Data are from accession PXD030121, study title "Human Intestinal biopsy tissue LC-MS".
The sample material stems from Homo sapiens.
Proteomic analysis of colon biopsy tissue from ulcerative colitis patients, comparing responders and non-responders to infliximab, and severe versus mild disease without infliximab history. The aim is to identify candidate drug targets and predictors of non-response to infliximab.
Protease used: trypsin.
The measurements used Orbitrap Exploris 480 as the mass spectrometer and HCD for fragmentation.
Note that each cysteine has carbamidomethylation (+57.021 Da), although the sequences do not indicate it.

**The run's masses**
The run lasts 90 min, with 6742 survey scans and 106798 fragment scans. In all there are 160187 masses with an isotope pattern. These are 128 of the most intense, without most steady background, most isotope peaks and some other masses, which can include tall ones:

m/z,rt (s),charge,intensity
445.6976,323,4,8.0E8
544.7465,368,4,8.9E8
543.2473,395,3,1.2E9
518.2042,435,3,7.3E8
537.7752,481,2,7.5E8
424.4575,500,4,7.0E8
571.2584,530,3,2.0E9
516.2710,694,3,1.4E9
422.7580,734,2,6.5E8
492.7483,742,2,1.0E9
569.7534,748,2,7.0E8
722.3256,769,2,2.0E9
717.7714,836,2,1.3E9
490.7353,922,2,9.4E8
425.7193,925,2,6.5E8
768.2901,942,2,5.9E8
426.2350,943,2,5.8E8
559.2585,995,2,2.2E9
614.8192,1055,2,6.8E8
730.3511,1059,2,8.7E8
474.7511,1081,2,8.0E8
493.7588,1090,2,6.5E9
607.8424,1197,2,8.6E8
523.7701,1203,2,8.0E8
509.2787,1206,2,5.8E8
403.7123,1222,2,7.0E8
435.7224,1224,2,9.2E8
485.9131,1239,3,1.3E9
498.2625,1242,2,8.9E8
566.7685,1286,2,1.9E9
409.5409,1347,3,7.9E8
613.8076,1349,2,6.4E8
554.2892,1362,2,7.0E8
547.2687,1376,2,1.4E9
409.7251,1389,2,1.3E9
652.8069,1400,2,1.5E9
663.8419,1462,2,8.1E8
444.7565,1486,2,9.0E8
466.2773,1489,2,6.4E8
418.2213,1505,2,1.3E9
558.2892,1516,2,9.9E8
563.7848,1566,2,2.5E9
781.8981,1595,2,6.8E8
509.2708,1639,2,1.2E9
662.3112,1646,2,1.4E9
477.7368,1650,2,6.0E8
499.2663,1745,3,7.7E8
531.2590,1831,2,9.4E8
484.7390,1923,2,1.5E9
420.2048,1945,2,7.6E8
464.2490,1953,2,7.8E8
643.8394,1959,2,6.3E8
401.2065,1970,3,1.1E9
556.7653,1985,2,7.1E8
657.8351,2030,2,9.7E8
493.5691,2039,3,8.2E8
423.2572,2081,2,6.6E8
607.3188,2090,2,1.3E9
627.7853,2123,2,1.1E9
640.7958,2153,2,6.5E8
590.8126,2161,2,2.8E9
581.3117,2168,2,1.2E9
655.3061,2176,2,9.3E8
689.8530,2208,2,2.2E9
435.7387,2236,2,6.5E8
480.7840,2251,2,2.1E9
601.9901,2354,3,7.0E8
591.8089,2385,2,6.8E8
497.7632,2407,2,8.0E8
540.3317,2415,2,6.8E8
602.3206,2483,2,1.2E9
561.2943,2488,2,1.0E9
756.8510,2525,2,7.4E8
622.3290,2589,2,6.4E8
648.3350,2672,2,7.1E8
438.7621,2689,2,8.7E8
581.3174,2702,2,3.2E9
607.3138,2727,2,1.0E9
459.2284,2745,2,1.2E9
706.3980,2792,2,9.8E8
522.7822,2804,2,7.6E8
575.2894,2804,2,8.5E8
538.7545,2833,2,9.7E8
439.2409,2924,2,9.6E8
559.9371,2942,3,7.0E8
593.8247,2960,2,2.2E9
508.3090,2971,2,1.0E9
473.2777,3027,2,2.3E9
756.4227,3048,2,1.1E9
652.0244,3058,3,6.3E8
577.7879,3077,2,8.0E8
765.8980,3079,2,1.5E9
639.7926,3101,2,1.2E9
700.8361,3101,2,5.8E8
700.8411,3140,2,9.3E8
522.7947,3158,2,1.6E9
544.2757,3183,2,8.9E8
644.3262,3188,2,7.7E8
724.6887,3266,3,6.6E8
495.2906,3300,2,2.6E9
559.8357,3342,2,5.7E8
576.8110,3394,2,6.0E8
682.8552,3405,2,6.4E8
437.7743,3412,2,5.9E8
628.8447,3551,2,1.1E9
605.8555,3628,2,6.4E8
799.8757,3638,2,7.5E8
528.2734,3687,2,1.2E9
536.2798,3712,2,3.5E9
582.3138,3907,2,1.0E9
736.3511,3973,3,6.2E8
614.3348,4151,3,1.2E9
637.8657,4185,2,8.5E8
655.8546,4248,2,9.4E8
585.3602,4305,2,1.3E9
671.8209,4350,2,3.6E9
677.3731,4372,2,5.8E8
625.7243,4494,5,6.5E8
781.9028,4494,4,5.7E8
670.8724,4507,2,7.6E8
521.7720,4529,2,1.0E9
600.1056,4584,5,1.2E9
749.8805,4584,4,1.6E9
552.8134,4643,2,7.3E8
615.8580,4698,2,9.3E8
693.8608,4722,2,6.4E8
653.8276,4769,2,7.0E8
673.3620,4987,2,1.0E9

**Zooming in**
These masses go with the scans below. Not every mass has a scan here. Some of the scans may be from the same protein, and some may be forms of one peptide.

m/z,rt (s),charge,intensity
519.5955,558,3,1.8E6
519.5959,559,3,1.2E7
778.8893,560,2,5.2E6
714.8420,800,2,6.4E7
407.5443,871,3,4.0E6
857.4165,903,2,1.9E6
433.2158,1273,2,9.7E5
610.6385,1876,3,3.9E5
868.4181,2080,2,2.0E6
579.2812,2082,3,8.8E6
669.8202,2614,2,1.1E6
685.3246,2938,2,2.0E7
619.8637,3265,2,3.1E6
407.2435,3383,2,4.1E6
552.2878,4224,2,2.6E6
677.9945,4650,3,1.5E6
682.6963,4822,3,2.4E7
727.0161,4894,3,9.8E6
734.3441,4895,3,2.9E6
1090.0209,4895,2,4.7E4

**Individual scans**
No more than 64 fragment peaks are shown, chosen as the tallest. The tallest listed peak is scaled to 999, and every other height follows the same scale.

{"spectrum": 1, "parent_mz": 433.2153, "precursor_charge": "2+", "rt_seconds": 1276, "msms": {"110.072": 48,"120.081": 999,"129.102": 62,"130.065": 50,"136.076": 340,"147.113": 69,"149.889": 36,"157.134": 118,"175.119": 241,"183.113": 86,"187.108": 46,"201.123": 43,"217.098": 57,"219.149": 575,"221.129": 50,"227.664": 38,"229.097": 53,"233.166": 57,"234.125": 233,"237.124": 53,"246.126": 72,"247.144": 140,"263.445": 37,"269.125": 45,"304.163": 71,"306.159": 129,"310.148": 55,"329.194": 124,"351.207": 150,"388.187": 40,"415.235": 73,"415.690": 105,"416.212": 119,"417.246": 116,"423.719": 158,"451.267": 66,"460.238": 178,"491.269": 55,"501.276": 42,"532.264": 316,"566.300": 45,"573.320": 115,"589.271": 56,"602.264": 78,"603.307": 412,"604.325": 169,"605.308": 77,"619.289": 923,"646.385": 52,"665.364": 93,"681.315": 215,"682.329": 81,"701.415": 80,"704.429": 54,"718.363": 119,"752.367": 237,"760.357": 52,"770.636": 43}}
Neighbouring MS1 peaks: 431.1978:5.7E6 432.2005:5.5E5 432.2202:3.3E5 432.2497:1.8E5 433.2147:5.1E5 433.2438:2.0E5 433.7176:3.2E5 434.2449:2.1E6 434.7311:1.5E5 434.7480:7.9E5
Peptide matches: {"FVSPEMR": "95%"}
From: Isoform 4 of Anthrax toxin receptor 2 (ANTXR2, P58335-4) (or a close relative)
Peak identities: 175.12 -> y1, 306.16 -> y2, 619.29 -> y5, 310.15 -> y5^2, 718.36 -> y6, 247.14 -> b2, 602.26 -> y5-NH3, 219.15 -> a2, 187.11 -> VS internal, 120.08 -> imm. F

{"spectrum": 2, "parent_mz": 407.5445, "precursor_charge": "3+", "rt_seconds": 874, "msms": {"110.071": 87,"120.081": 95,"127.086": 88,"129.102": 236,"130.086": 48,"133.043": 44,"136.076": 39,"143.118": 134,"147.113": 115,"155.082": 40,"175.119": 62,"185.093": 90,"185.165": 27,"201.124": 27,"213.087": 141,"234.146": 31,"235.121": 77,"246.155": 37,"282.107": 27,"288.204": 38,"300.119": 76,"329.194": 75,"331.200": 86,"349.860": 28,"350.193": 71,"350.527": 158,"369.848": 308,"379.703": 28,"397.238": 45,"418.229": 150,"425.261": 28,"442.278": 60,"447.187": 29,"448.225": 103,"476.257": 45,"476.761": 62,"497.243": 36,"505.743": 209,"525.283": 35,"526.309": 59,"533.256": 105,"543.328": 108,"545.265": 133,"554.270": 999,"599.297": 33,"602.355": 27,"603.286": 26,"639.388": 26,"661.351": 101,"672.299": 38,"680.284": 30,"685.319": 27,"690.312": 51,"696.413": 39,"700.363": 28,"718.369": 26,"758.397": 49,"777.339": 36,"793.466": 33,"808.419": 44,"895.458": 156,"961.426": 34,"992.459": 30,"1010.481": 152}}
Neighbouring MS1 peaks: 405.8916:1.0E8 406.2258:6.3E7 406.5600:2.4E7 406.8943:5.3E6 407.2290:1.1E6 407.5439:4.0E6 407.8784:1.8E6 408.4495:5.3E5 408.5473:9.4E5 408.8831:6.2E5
Peptide matches: {"LPDSFKDSPSK": "99%"}
From: Stomatin (STOM, P27105)
Peak identities: 147.11 -> y1, 234.15 -> y2, 331.20 -> y3, 418.23 -> y4, 533.26 -> y5, 661.35 -> y6, 808.42 -> y7, 895.46 -> y8, 448.23 -> y8^2, 1010.48 -> y9, 505.74 -> y9^2, 554.27 -> y10^2, 369.85 -> y10^3, 129.10 -> y1-H2O, 130.09 -> y1-NH3, 992.46 -> y9-H2O, 545.27 -> y10-H2O^2, 185.09 -> SP internal, 213.09 -> PD internal, 282.11 -> PDS-H2O internal, 300.12 -> PDS internal, 447.19 -> PDSF internal, 690.31 -> PDSFKD internal, 120.08 -> imm. F

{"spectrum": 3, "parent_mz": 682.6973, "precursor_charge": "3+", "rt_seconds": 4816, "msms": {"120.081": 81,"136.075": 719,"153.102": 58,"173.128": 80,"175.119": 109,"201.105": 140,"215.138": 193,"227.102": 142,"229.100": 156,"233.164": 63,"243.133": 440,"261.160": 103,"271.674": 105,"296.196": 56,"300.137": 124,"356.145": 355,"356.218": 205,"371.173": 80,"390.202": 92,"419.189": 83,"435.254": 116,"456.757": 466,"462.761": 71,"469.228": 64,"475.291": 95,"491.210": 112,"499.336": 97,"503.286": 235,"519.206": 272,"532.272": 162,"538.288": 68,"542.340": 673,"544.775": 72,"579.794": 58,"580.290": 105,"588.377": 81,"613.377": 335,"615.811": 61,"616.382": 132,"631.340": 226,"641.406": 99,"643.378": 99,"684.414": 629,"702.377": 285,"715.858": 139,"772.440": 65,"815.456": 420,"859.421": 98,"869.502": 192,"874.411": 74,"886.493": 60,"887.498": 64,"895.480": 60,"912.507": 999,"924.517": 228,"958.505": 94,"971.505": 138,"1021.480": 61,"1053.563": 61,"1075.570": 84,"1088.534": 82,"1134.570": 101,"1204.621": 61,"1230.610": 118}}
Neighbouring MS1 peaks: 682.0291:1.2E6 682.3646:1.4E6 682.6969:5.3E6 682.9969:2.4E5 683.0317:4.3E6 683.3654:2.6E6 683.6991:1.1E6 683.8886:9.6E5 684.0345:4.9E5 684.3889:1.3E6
Peptide matches: {"LELFLPEEYPMAAPK(carb)VR": "90%"}
From: Ubiquitin-conjugating enzyme E2 N (UBE2N, P61088)
Peak identities: 175.12 -> y1, 542.34 -> y4, 271.67 -> y4^2, 613.38 -> y5, 684.41 -> y6, 815.46 -> y7, 912.51 -> y8, 456.76 -> y8^2, 1075.57 -> y9, 538.29 -> y9^2, 1204.62 -> y10, 715.86 -> y12^2, 243.13 -> b2, 356.22 -> b3, 503.29 -> b4, 971.51 -> b8, 1134.57 -> b9, 895.48 -> y8-NH3, 215.14 -> a2, 475.29 -> a4, 201.11 -> PM-CO internal, 227.10 -> PE internal, 229.10 -> PM internal, 233.16 -> LF-CO internal, 261.16 -> LF internal, 300.14 -> PMA internal, 356.15 -> PEE internal, 371.17 -> PMAA internal, 390.20 -> ELF internal, 469.23 -> LPEE internal, 519.21 -> PEEY internal, 120.08 -> imm. F, 136.08 -> imm. Y

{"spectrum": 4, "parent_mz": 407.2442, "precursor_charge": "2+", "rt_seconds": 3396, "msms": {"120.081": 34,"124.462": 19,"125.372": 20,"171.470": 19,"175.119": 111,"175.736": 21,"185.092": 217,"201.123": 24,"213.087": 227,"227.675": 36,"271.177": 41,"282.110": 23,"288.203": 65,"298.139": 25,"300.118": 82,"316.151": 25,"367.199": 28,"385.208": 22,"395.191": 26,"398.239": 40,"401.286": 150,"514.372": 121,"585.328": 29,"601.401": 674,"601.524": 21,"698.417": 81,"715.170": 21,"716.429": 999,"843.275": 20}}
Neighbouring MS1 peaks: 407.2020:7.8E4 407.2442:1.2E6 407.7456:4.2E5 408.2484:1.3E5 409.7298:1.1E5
Peptide matches: {"PDSLLIR": "99%"}
From: Adenylate kinase 2, mitochondrial (AK2, P54819)
Peak identities: 175.12 -> y1, 288.20 -> y2, 401.29 -> y3, 514.37 -> y4, 601.40 -> y5, 716.43 -> y6, 213.09 -> b2, 300.12 -> b3, 271.18 -> y2-NH3, 698.42 -> y6-H2O, 282.11 -> b3-H2O, 395.19 -> b4-H2O, 185.09 -> a2, 398.24 -> precursor-H2O^2, 201.12 -> SL internal, 298.14 -> DSL-H2O internal, 316.15 -> DSL internal

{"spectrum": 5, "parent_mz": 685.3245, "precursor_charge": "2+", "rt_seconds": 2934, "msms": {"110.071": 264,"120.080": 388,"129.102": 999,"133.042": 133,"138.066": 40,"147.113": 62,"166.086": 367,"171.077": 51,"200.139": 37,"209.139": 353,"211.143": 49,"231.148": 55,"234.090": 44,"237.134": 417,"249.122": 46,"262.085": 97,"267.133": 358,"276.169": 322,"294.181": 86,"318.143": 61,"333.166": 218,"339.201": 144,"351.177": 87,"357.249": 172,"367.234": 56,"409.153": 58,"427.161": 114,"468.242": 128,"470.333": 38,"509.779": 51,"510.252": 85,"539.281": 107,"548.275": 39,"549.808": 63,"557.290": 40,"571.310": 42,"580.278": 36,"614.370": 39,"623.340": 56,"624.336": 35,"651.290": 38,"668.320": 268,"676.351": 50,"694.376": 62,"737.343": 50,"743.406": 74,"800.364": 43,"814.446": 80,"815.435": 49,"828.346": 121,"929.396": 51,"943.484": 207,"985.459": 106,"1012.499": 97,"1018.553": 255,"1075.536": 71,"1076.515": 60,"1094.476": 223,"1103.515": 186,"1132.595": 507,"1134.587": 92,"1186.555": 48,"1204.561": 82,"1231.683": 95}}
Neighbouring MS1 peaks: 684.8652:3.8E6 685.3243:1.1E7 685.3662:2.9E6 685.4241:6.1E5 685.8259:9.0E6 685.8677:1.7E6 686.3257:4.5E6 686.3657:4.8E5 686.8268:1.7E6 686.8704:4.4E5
Peptide matches: {"FKPLQEAECTF": "99%"}
From: Trefoil factor 3 (TFF3, Q07654)
Peak identities: 166.09 -> y1, 267.13 -> y2, 427.16 -> y3, 1094.48 -> y9, 276.17 -> b2, 614.37 -> b5, 743.41 -> b6, 814.45 -> b7, 943.48 -> b8, 1103.52 -> b9, 1204.56 -> b10, 249.12 -> y2-H2O, 409.15 -> y3-H2O, 1186.56 -> b10-H2O, 339.20 -> PLQ internal, 468.24 -> PLQE internal, 539.28 -> PLQEA internal, 668.32 -> PLQEAE internal, 120.08 -> imm. F, 133.04 -> imm. C(cam)

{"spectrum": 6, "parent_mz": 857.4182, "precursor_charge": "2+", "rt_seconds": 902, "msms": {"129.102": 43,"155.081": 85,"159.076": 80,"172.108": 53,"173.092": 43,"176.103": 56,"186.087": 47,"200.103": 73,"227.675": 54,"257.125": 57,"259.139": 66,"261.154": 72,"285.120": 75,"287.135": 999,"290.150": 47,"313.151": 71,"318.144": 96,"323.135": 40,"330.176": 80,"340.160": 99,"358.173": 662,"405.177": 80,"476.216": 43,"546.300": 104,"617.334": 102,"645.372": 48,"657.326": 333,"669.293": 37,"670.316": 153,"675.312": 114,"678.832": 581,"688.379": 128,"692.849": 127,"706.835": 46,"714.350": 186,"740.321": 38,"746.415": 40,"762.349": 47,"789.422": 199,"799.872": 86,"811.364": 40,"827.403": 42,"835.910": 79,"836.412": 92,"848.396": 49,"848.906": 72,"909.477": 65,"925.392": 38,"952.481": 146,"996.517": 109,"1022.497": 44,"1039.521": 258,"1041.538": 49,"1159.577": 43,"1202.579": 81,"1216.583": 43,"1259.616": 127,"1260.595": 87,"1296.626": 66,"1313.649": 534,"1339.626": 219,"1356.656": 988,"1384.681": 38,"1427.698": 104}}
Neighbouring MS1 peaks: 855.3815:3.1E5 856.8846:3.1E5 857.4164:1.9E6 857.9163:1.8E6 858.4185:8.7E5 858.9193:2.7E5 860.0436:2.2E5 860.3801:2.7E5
Peptide matches: {"TGQAPGYSYTAANK(carb)NK": "85%", "none of these": "15%"}
From: Cytochrome c (CYCS, P99999)
Peak identities: 261.15 -> y2, 546.30 -> y4, 617.33 -> y5, 688.38 -> y6, 789.42 -> y7, 952.48 -> y8, 1039.52 -> y9, 1202.58 -> y10, 1259.62 -> y11, 1356.66 -> y12, 678.83 -> y12^2, 1427.70 -> y13, 714.35 -> y13^2, 159.08 -> b2, 287.14 -> b3, 358.17 -> b4, 675.31 -> b7, 762.35 -> b8, 925.39 -> b9, 129.10 -> y1-H2O, 1022.50 -> y9-NH3, 1339.63 -> y12-NH3, 670.32 -> y12-NH3^2, 340.16 -> b4-H2O, 259.14 -> a3, 330.18 -> a4, 848.40 -> precursor-H2O^2, 848.91 -> precursor-NH3^2, 155.08 -> PG internal, 172.11 -> QA-CO internal, 173.09 -> TA internal, 186.09 -> GQ internal, 200.10 -> QA internal, 257.13 -> GQA internal, 318.14 -> PGY internal, 405.18 -> PGYS internal, 669.29 -> PGYSYT internal

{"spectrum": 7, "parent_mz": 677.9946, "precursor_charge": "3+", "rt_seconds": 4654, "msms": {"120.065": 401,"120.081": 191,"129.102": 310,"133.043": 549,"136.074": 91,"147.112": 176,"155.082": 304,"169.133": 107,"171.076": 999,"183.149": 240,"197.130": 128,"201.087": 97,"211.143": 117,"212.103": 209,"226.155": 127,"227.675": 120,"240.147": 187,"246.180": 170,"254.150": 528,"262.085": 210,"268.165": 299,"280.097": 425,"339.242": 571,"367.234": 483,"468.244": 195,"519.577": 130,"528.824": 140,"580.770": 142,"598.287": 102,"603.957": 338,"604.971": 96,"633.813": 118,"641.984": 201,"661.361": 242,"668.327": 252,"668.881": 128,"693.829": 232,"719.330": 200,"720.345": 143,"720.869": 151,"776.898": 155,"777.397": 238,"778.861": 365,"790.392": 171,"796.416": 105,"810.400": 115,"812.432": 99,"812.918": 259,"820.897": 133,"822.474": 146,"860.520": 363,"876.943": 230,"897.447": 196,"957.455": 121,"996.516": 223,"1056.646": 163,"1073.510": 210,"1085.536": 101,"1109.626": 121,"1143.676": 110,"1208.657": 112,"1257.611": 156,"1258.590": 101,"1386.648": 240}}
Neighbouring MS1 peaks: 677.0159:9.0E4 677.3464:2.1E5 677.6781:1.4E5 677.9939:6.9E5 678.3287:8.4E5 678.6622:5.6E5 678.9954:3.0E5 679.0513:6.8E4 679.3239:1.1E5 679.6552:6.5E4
Peptide matches: {"IPGVPWCFKPLQEAECT": "99%"}
From: Trefoil factor 3 (TFF3, Q07654)
Peak identities: 120.07 -> y1, 280.10 -> y2, 211.14 -> b2, 268.17 -> b3, 367.23 -> b4, 810.40 -> b7, 957.46 -> b8, 776.90 -> b13^2, 812.43 -> b14^2, 876.94 -> b15^2, 262.09 -> y2-H2O, 183.15 -> a2, 254.15 -> PGV internal, 468.24 -> PLQE internal, 668.33 -> PLQEAE internal, 719.33 -> PWCFK internal, 120.08 -> imm. F, 133.04 -> imm. C(cam), 777.40 -> b13^2 M+1

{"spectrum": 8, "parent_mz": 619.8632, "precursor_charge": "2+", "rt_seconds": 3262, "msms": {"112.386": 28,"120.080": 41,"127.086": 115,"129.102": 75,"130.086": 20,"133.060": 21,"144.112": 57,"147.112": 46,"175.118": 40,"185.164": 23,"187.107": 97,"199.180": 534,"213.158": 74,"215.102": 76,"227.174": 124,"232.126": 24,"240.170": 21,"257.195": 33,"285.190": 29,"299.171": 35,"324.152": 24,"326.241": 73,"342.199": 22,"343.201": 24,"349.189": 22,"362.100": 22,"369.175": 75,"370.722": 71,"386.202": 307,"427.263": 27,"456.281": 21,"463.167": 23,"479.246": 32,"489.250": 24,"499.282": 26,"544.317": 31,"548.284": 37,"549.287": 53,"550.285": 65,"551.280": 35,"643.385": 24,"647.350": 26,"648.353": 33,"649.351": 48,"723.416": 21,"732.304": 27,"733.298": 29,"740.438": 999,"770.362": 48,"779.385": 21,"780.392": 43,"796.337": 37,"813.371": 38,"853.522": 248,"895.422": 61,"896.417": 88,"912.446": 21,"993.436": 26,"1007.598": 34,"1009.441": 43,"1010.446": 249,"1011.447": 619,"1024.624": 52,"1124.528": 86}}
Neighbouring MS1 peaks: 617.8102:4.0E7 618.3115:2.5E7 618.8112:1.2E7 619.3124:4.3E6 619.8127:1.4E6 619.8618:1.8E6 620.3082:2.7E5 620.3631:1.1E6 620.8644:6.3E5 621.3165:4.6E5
Peptide matches: {"DVK(carb)LPVQLQR": "90%"}
From: Stomatin (STOM, P27105)
Peak identities: 175.12 -> y1, 544.32 -> y4, 643.39 -> y5, 740.44 -> y6, 370.72 -> y6^2, 853.52 -> y7, 427.26 -> y7^2, 1024.62 -> y8, 215.10 -> b2, 386.20 -> b3, 499.28 -> b4, 723.42 -> y6-NH3, 1007.60 -> y8-NH3, 369.18 -> b3-NH3, 187.11 -> a2

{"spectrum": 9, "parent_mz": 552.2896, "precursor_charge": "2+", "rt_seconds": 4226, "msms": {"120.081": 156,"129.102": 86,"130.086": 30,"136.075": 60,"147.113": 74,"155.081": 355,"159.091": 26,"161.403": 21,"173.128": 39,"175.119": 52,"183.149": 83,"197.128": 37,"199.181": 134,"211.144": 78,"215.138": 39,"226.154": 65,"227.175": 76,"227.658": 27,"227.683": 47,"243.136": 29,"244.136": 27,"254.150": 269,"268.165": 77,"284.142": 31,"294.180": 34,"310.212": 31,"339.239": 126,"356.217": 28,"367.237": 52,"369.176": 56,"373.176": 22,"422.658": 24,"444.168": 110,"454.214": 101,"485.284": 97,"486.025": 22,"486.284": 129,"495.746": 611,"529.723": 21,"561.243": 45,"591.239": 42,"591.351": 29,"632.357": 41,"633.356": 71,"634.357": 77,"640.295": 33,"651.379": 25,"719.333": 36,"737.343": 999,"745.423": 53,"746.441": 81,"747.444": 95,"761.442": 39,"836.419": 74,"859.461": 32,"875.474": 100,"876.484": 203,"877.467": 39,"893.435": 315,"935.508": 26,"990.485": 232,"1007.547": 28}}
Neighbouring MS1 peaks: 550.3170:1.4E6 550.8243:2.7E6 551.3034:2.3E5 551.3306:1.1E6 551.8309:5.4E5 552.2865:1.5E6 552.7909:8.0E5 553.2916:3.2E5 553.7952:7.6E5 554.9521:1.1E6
Against scan 7, the neutral mass is about 928.40 Da lighter. Recurring here: scan 7's b2, b3 and b4.
Peptide matches: {"IPGVPWCFK": "99%"}
From: Trefoil factor 3 (TFF3, Q07654)
Peak identities: 147.11 -> y1, 294.18 -> y2, 454.21 -> y3, 640.30 -> y4, 737.34 -> y5, 369.18 -> y5^2, 836.42 -> y6, 893.44 -> y7, 990.49 -> y8, 495.75 -> y8^2, 211.14 -> b2, 268.17 -> b3, 367.24 -> b4, 129.10 -> y1-H2O, 130.09 -> y1-NH3, 632.36 -> b6-H2O, 183.15 -> a2, 339.24 -> a4, 155.08 -> PG internal, 197.13 -> VP internal, 254.15 -> PGV internal, 284.14 -> PW internal, 444.17 -> PWC internal, 591.24 -> PWCF internal, 120.08 -> imm. F, 159.09 -> imm. W

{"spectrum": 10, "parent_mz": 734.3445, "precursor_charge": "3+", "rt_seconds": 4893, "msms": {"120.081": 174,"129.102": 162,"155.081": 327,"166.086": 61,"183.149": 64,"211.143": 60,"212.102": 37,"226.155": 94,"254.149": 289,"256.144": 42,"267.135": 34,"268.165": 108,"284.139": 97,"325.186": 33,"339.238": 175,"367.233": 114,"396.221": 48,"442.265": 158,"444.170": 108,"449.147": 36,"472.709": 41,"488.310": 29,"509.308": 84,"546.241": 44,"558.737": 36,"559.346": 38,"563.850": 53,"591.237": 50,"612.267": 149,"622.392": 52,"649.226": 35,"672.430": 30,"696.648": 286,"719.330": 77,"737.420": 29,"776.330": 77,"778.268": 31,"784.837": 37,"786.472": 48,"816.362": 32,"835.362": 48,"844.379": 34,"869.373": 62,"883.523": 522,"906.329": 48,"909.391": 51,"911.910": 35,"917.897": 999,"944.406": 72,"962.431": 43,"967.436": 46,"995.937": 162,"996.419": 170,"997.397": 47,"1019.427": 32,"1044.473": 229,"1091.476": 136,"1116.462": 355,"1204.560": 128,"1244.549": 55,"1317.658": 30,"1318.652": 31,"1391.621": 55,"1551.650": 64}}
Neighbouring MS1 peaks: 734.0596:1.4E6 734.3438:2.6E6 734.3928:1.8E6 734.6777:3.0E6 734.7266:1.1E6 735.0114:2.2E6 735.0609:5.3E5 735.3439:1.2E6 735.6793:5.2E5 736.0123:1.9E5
Relative to scan 7, this peptide measures about 169.05 Da heavier. Recurring here: scan 7's b2, b3 and b4.
Peptide matches: {"IPGVPWCFKPLQEAECTF plus a sodium ion in place of a proton (+21.982 Da), site not determined": "90%"}
From: Trefoil factor 3 (TFF3, Q07654)
Peak identities: 166.09 -> y1, 267.14 -> y2, 649.23 -> y5, 778.27 -> y6, 906.33 -> y7, 1019.43 -> y8, 1116.46 -> y9, 1244.55 -> y10, 1391.62 -> y11, 1551.65 -> y12, 776.33 -> y12^2, 869.37 -> y13^2, 917.90 -> y14^2, 967.44 -> y15^2, 995.94 -> y16^2, 1044.47 -> y17^2, 696.65 -> y17^3, 211.14 -> b2, 268.17 -> b3, 367.23 -> b4, 909.39 -> y14-NH3^2, 183.15 -> a2, 339.24 -> a4, 155.08 -> PG internal, 226.16 -> KP internal, 254.15 -> PGV internal, 256.14 -> PW-CO internal, 284.14 -> PW internal, 444.17 -> PWC internal, 591.24 -> PWCF internal, 719.33 -> PWCFK internal, 120.08 -> imm. F

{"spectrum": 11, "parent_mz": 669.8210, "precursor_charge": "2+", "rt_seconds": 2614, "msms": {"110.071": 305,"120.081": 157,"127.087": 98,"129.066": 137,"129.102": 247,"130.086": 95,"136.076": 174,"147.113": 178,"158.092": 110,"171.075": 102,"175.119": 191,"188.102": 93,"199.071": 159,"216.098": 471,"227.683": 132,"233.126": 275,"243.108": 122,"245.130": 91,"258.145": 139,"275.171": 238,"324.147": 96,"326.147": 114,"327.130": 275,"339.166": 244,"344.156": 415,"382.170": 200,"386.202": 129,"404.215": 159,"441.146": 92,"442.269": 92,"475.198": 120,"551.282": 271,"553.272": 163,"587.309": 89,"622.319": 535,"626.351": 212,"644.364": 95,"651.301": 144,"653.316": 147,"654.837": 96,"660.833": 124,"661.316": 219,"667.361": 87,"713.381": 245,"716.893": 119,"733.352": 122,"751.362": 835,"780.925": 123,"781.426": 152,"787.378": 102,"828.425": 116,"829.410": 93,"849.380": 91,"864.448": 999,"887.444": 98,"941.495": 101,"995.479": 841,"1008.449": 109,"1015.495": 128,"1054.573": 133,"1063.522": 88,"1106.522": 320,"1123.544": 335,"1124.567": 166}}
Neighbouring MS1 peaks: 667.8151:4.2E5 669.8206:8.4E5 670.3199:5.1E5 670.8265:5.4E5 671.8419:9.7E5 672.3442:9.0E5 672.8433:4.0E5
Peptide matches: {"TNQMLEAFEQK": "99%"}
From: N-acetylneuraminate lyase (NPL, Q9BXD5)
Peak identities: 147.11 -> y1, 275.17 -> y2, 404.22 -> y3, 551.28 -> y4, 622.32 -> y5, 751.36 -> y6, 864.45 -> y7, 995.48 -> y8, 1123.54 -> y9, 216.10 -> b2, 344.16 -> b3, 475.20 -> b4, 129.10 -> y1-H2O, 130.09 -> y1-NH3, 258.15 -> y2-NH3, 386.20 -> y3-H2O, 733.35 -> y6-H2O, 1106.52 -> y9-NH3, 553.27 -> y9-H2O^2, 199.07 -> b2-NH3, 326.15 -> b3-H2O, 327.13 -> b3-NH3, 188.10 -> a2, 243.11 -> NQ internal, 245.13 -> ML internal, 120.08 -> imm. F

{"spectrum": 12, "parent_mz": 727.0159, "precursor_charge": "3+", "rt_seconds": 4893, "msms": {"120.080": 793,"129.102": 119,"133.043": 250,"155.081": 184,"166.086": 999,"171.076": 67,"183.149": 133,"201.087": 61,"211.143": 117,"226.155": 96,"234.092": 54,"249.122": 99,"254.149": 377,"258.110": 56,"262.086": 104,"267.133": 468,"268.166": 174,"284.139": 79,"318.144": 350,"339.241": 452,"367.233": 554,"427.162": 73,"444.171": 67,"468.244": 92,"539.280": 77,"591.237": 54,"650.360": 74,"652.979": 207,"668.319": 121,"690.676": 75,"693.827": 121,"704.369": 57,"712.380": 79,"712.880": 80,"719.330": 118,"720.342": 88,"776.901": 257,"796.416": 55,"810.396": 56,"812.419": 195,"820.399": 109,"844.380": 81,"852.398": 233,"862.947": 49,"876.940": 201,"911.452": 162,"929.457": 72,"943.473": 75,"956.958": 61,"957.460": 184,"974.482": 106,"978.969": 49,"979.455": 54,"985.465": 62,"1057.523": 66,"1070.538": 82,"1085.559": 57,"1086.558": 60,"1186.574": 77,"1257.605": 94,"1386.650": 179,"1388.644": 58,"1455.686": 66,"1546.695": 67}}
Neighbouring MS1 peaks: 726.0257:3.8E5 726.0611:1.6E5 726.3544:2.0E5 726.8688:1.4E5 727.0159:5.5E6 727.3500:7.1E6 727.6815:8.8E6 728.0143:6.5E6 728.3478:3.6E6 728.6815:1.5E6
Relative to scan 10, the neutral mass is about 21.99 Da lighter. Recurring here: that scan's b2, b3, b4, y1 and y2.
Peptide matches: {"IPGVPWCFKPLQEAECTF": "99%"}
From: Trefoil factor 3 (TFF3, Q07654)
Peak identities: 166.09 -> y1, 267.13 -> y2, 427.16 -> y3, 211.14 -> b2, 268.17 -> b3, 367.23 -> b4, 650.36 -> b6, 810.40 -> b7, 957.46 -> b8, 1085.56 -> b9, 712.38 -> b12^2, 776.90 -> b13^2, 812.42 -> b14^2, 876.94 -> b15^2, 956.96 -> b16^2, 249.12 -> y2-H2O, 183.15 -> a2, 339.24 -> a4, 155.08 -> PG internal, 201.09 -> EA internal, 226.16 -> KP internal, 234.09 -> CT-CO internal, 254.15 -> PGV internal, 258.11 -> QE internal, 262.09 -> CT internal, 284.14 -> PW internal, 444.17 -> PWC internal, 468.24 -> PLQE internal, 539.28 -> PLQEA internal, 591.24 -> PWCF internal, 668.32 -> PLQEAE internal, 719.33 -> PWCFK internal, 120.08 -> imm. F, 133.04 -> imm. C(cam), 712.88 -> b12^2 M+1, 1086.56 -> b9 M+1

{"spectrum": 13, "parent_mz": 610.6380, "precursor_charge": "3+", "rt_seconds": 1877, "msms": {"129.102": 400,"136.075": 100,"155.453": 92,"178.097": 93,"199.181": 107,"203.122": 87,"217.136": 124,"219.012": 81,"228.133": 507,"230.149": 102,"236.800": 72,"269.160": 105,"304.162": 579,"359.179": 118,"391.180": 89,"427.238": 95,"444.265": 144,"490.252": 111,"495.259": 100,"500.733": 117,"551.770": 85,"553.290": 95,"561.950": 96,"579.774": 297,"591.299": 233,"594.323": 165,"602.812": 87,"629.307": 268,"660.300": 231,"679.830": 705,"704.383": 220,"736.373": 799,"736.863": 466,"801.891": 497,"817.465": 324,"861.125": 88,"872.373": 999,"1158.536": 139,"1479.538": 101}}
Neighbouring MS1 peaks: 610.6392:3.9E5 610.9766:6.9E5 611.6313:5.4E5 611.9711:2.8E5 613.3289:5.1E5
Peptide matches: {"AGVMLTVGTKPDGSPDER": "99%"}
From: Transient receptor potential cation channel subfamily V member 2 (TRPV2, Q9Y5S1)
Peak identities: 304.16 -> y2, 660.30 -> y6, 872.37 -> y8, 500.73 -> y9^2, 1158.54 -> y11, 579.77 -> y11^2, 629.31 -> y12^2, 679.83 -> y13^2, 736.37 -> y14^2, 801.89 -> y15^2, 228.13 -> b3, 359.18 -> b4, 230.15 -> TK internal

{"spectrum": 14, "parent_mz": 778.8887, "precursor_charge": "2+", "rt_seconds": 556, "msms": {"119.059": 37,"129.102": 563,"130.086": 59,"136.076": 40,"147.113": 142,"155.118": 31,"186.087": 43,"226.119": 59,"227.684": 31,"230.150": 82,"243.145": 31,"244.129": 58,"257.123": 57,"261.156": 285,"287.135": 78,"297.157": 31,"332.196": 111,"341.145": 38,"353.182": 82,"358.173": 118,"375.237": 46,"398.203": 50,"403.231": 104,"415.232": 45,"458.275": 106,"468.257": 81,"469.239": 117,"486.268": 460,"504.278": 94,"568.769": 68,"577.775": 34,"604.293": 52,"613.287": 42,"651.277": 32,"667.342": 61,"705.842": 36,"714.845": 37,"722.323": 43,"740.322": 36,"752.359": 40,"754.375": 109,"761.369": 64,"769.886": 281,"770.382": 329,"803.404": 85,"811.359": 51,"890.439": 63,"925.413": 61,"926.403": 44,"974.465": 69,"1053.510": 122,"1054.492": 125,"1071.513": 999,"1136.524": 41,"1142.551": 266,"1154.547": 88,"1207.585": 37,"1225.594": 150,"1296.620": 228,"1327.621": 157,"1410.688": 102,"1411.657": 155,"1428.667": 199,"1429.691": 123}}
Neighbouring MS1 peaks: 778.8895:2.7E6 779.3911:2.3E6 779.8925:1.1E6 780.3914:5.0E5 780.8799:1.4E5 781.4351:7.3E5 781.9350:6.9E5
Peptide matches: {"KTGQAPGYSYTAANK": "99%"}
From: Cytochrome c (CYCS, P99999)
Peak identities: 147.11 -> y1, 261.16 -> y2, 332.20 -> y3, 403.23 -> y4, 504.28 -> y5, 667.34 -> y6, 754.38 -> y7, 974.47 -> y9, 1071.51 -> y10, 1142.55 -> y11, 1327.62 -> y13, 1428.67 -> y14, 714.85 -> y14^2, 230.15 -> b2, 415.23 -> b4, 486.27 -> b5, 803.40 -> b8, 890.44 -> b9, 1053.51 -> b10, 1154.55 -> b11, 577.78 -> b11^2, 1225.59 -> b12, 1296.62 -> b13, 1410.69 -> b14, 705.84 -> b14^2, 129.10 -> y1-H2O, 130.09 -> y1-NH3, 243.15 -> y2-H2O, 244.13 -> y2-NH3, 1054.49 -> y10-NH3, 1411.66 -> y14-NH3, 398.20 -> b4-NH3, 468.26 -> b5-H2O, 469.24 -> b5-NH3, 1136.52 -> b11-H2O, 568.77 -> b11-H2O^2, 1207.59 -> b12-H2O, 604.29 -> b12-H2O^2, 458.28 -> a5, 769.89 -> precursor-H2O^2, 770.38 -> precursor-NH3^2, 186.09 -> GQ internal, 226.12 -> APG internal, 257.12 -> GQA internal, 287.14 -> TGQ internal, 297.16 -> QAP internal, 358.17 -> TGQA internal, 136.08 -> imm. Y

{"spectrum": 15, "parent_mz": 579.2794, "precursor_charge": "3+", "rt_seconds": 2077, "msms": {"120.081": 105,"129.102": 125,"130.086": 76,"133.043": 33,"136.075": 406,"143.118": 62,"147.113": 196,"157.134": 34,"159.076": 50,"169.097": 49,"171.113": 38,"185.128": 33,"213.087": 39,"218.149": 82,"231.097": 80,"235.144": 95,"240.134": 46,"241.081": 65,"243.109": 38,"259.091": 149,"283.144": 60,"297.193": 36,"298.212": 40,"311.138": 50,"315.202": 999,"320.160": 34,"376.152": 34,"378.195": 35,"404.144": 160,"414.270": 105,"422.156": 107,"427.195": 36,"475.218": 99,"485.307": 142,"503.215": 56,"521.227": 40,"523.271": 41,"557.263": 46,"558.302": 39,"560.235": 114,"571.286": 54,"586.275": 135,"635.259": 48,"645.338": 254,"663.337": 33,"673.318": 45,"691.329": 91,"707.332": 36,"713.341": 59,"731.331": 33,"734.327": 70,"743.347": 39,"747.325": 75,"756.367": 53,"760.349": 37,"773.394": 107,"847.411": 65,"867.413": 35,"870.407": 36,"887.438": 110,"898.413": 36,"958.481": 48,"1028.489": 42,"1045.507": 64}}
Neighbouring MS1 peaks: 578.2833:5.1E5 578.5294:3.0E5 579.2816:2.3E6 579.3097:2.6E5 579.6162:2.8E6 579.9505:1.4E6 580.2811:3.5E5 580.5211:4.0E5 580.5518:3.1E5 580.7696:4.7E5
Peptide matches: {"EEYVGLSANQCAVPAK": "99%"}
From: Trefoil factor 3 (TFF3, Q07654)
Peak identities: 147.11 -> y1, 218.15 -> y2, 315.20 -> y3, 414.27 -> y4, 485.31 -> y5, 645.34 -> y6, 773.39 -> y7, 887.44 -> y8, 958.48 -> y9, 1045.51 -> y10, 259.09 -> b2, 422.16 -> b3, 521.23 -> b4, 691.33 -> b6, 129.10 -> y1-H2O, 130.09 -> y1-NH3, 297.19 -> y3-H2O, 756.37 -> y7-NH3, 870.41 -> y8-NH3, 1028.49 -> y10-NH3, 571.29 -> y11-NH3^2, 241.08 -> b2-H2O, 404.14 -> b3-H2O, 503.22 -> b4-H2O, 560.24 -> b5-H2O, 673.32 -> b6-H2O, 760.35 -> b7-H2O, 231.10 -> a2, 663.34 -> a6, 143.12 -> GL-CO internal, 159.08 -> SA internal, 169.10 -> PA internal, 171.11 -> GL internal, 243.11 -> NQ internal, 320.16 -> YVG internal, 133.04 -> imm. C(cam), 136.08 -> imm. Y

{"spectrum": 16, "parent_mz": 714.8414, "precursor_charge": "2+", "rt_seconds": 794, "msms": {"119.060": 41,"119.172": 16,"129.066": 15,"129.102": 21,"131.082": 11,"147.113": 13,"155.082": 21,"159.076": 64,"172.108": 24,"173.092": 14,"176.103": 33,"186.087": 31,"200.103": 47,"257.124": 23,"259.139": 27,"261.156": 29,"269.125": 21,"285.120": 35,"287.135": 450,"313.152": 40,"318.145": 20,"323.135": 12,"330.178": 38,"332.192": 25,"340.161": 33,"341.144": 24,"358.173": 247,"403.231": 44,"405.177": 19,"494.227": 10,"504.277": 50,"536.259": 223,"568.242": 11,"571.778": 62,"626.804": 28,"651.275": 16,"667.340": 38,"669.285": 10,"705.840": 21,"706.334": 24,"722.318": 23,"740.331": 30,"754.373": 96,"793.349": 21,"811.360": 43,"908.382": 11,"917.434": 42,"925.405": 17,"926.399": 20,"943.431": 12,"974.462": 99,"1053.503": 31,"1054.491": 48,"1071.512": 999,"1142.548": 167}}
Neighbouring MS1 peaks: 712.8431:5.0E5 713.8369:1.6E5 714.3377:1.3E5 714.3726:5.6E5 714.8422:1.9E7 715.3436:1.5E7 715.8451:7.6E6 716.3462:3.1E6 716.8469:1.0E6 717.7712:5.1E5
Compared with scan 14, the neutral mass is about 128.09 Da lighter. Recurring here: that scan's y3, y4, y5, y6, y7, y9, y10 and y11. Moved by the same mass: scan 14's b4 to 287.14 (b3 here), b5 to 358.17 (b4 here), b10 to 925.41 (b9 here).
Peptide matches: {"TGQAPGYSYTAANK": "99%"}
From: Cytochrome c (CYCS, P99999)
Peak identities: 147.11 -> y1, 261.16 -> y2, 332.19 -> y3, 403.23 -> y4, 504.28 -> y5, 667.34 -> y6, 754.37 -> y7, 917.43 -> y8, 974.46 -> y9, 1071.51 -> y10, 536.26 -> y10^2, 1142.55 -> y11, 571.78 -> y11^2, 159.08 -> b2, 287.14 -> b3, 358.17 -> b4, 925.41 -> b9, 129.10 -> y1-H2O, 1053.50 -> y10-H2O, 1054.49 -> y10-NH3, 626.80 -> y12-H2O^2, 269.13 -> b3-H2O, 340.16 -> b4-H2O, 341.14 -> b4-NH3, 908.38 -> b9-NH3, 131.08 -> a2, 259.14 -> a3, 330.18 -> a4, 705.84 -> precursor-H2O^2, 706.33 -> precursor-NH3^2, 155.08 -> PG internal, 172.11 -> QA-CO internal, 173.09 -> TA internal, 186.09 -> GQ internal, 200.10 -> QA internal, 257.12 -> GQA internal, 318.15 -> PGY internal, 405.18 -> PGYS internal, 568.24 -> PGYSY internal, 669.29 -> PGYSYT internal

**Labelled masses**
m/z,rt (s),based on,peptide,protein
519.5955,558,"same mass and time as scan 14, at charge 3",KTGQAPGYSYTAANK,CYCS
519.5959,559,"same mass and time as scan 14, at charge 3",KTGQAPGYSYTAANK,CYCS
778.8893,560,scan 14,KTGQAPGYSYTAANK,CYCS
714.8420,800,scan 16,TGQAPGYSYTAANK,CYCS
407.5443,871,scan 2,LPDSFKDSPSK,STOM
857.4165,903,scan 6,TGQAPGYSYTAANK(carb)NK,CYCS
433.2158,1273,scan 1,FVSPEMR,ANTXR2 (or a close relative)
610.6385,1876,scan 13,AGVMLTVGTKPDGSPDER,TRPV2
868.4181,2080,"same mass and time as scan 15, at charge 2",EEYVGLSANQCAVPAK,TFF3
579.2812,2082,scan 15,EEYVGLSANQCAVPAK,TFF3
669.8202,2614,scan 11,TNQMLEAFEQK,NPL
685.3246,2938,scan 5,FKPLQEAECTF,TFF3
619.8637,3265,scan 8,DVK(carb)LPVQLQR,STOM
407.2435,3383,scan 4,PDSLLIR,AK2
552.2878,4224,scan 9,IPGVPWCFK,TFF3
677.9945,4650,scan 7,IPGVPWCFKPLQEAECT,TFF3
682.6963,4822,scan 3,LELFLPEEYPMAAPK(carb)VR,UBE2N
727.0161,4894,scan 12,IPGVPWCFKPLQEAECTF,TFF3
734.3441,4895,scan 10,"IPGVPWCFKPLQEAECTF and a sodium ion in place of a proton (+21.982 Da), position not fixed by the fragments",TFF3
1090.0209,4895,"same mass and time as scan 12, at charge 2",IPGVPWCFKPLQEAECTF,TFF3

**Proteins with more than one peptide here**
- Scans 2 and 8: 2 peptides of Stomatin (STOM, P27105). These scans cover residues 15-25 and 196-205 of its 288 residues.
- Scans 5, 7, 9, 10, 12 and 15: 5 peptides of Trefoil factor 3 (TFF3, Q07654). These scans cover residues 22-37 and 63-80 of its 80 residues.
- Scans 6, 14 and 16: 3 peptides of Cytochrome c (CYCS, P99999). These scans cover residues 40-56 of its 105 residues.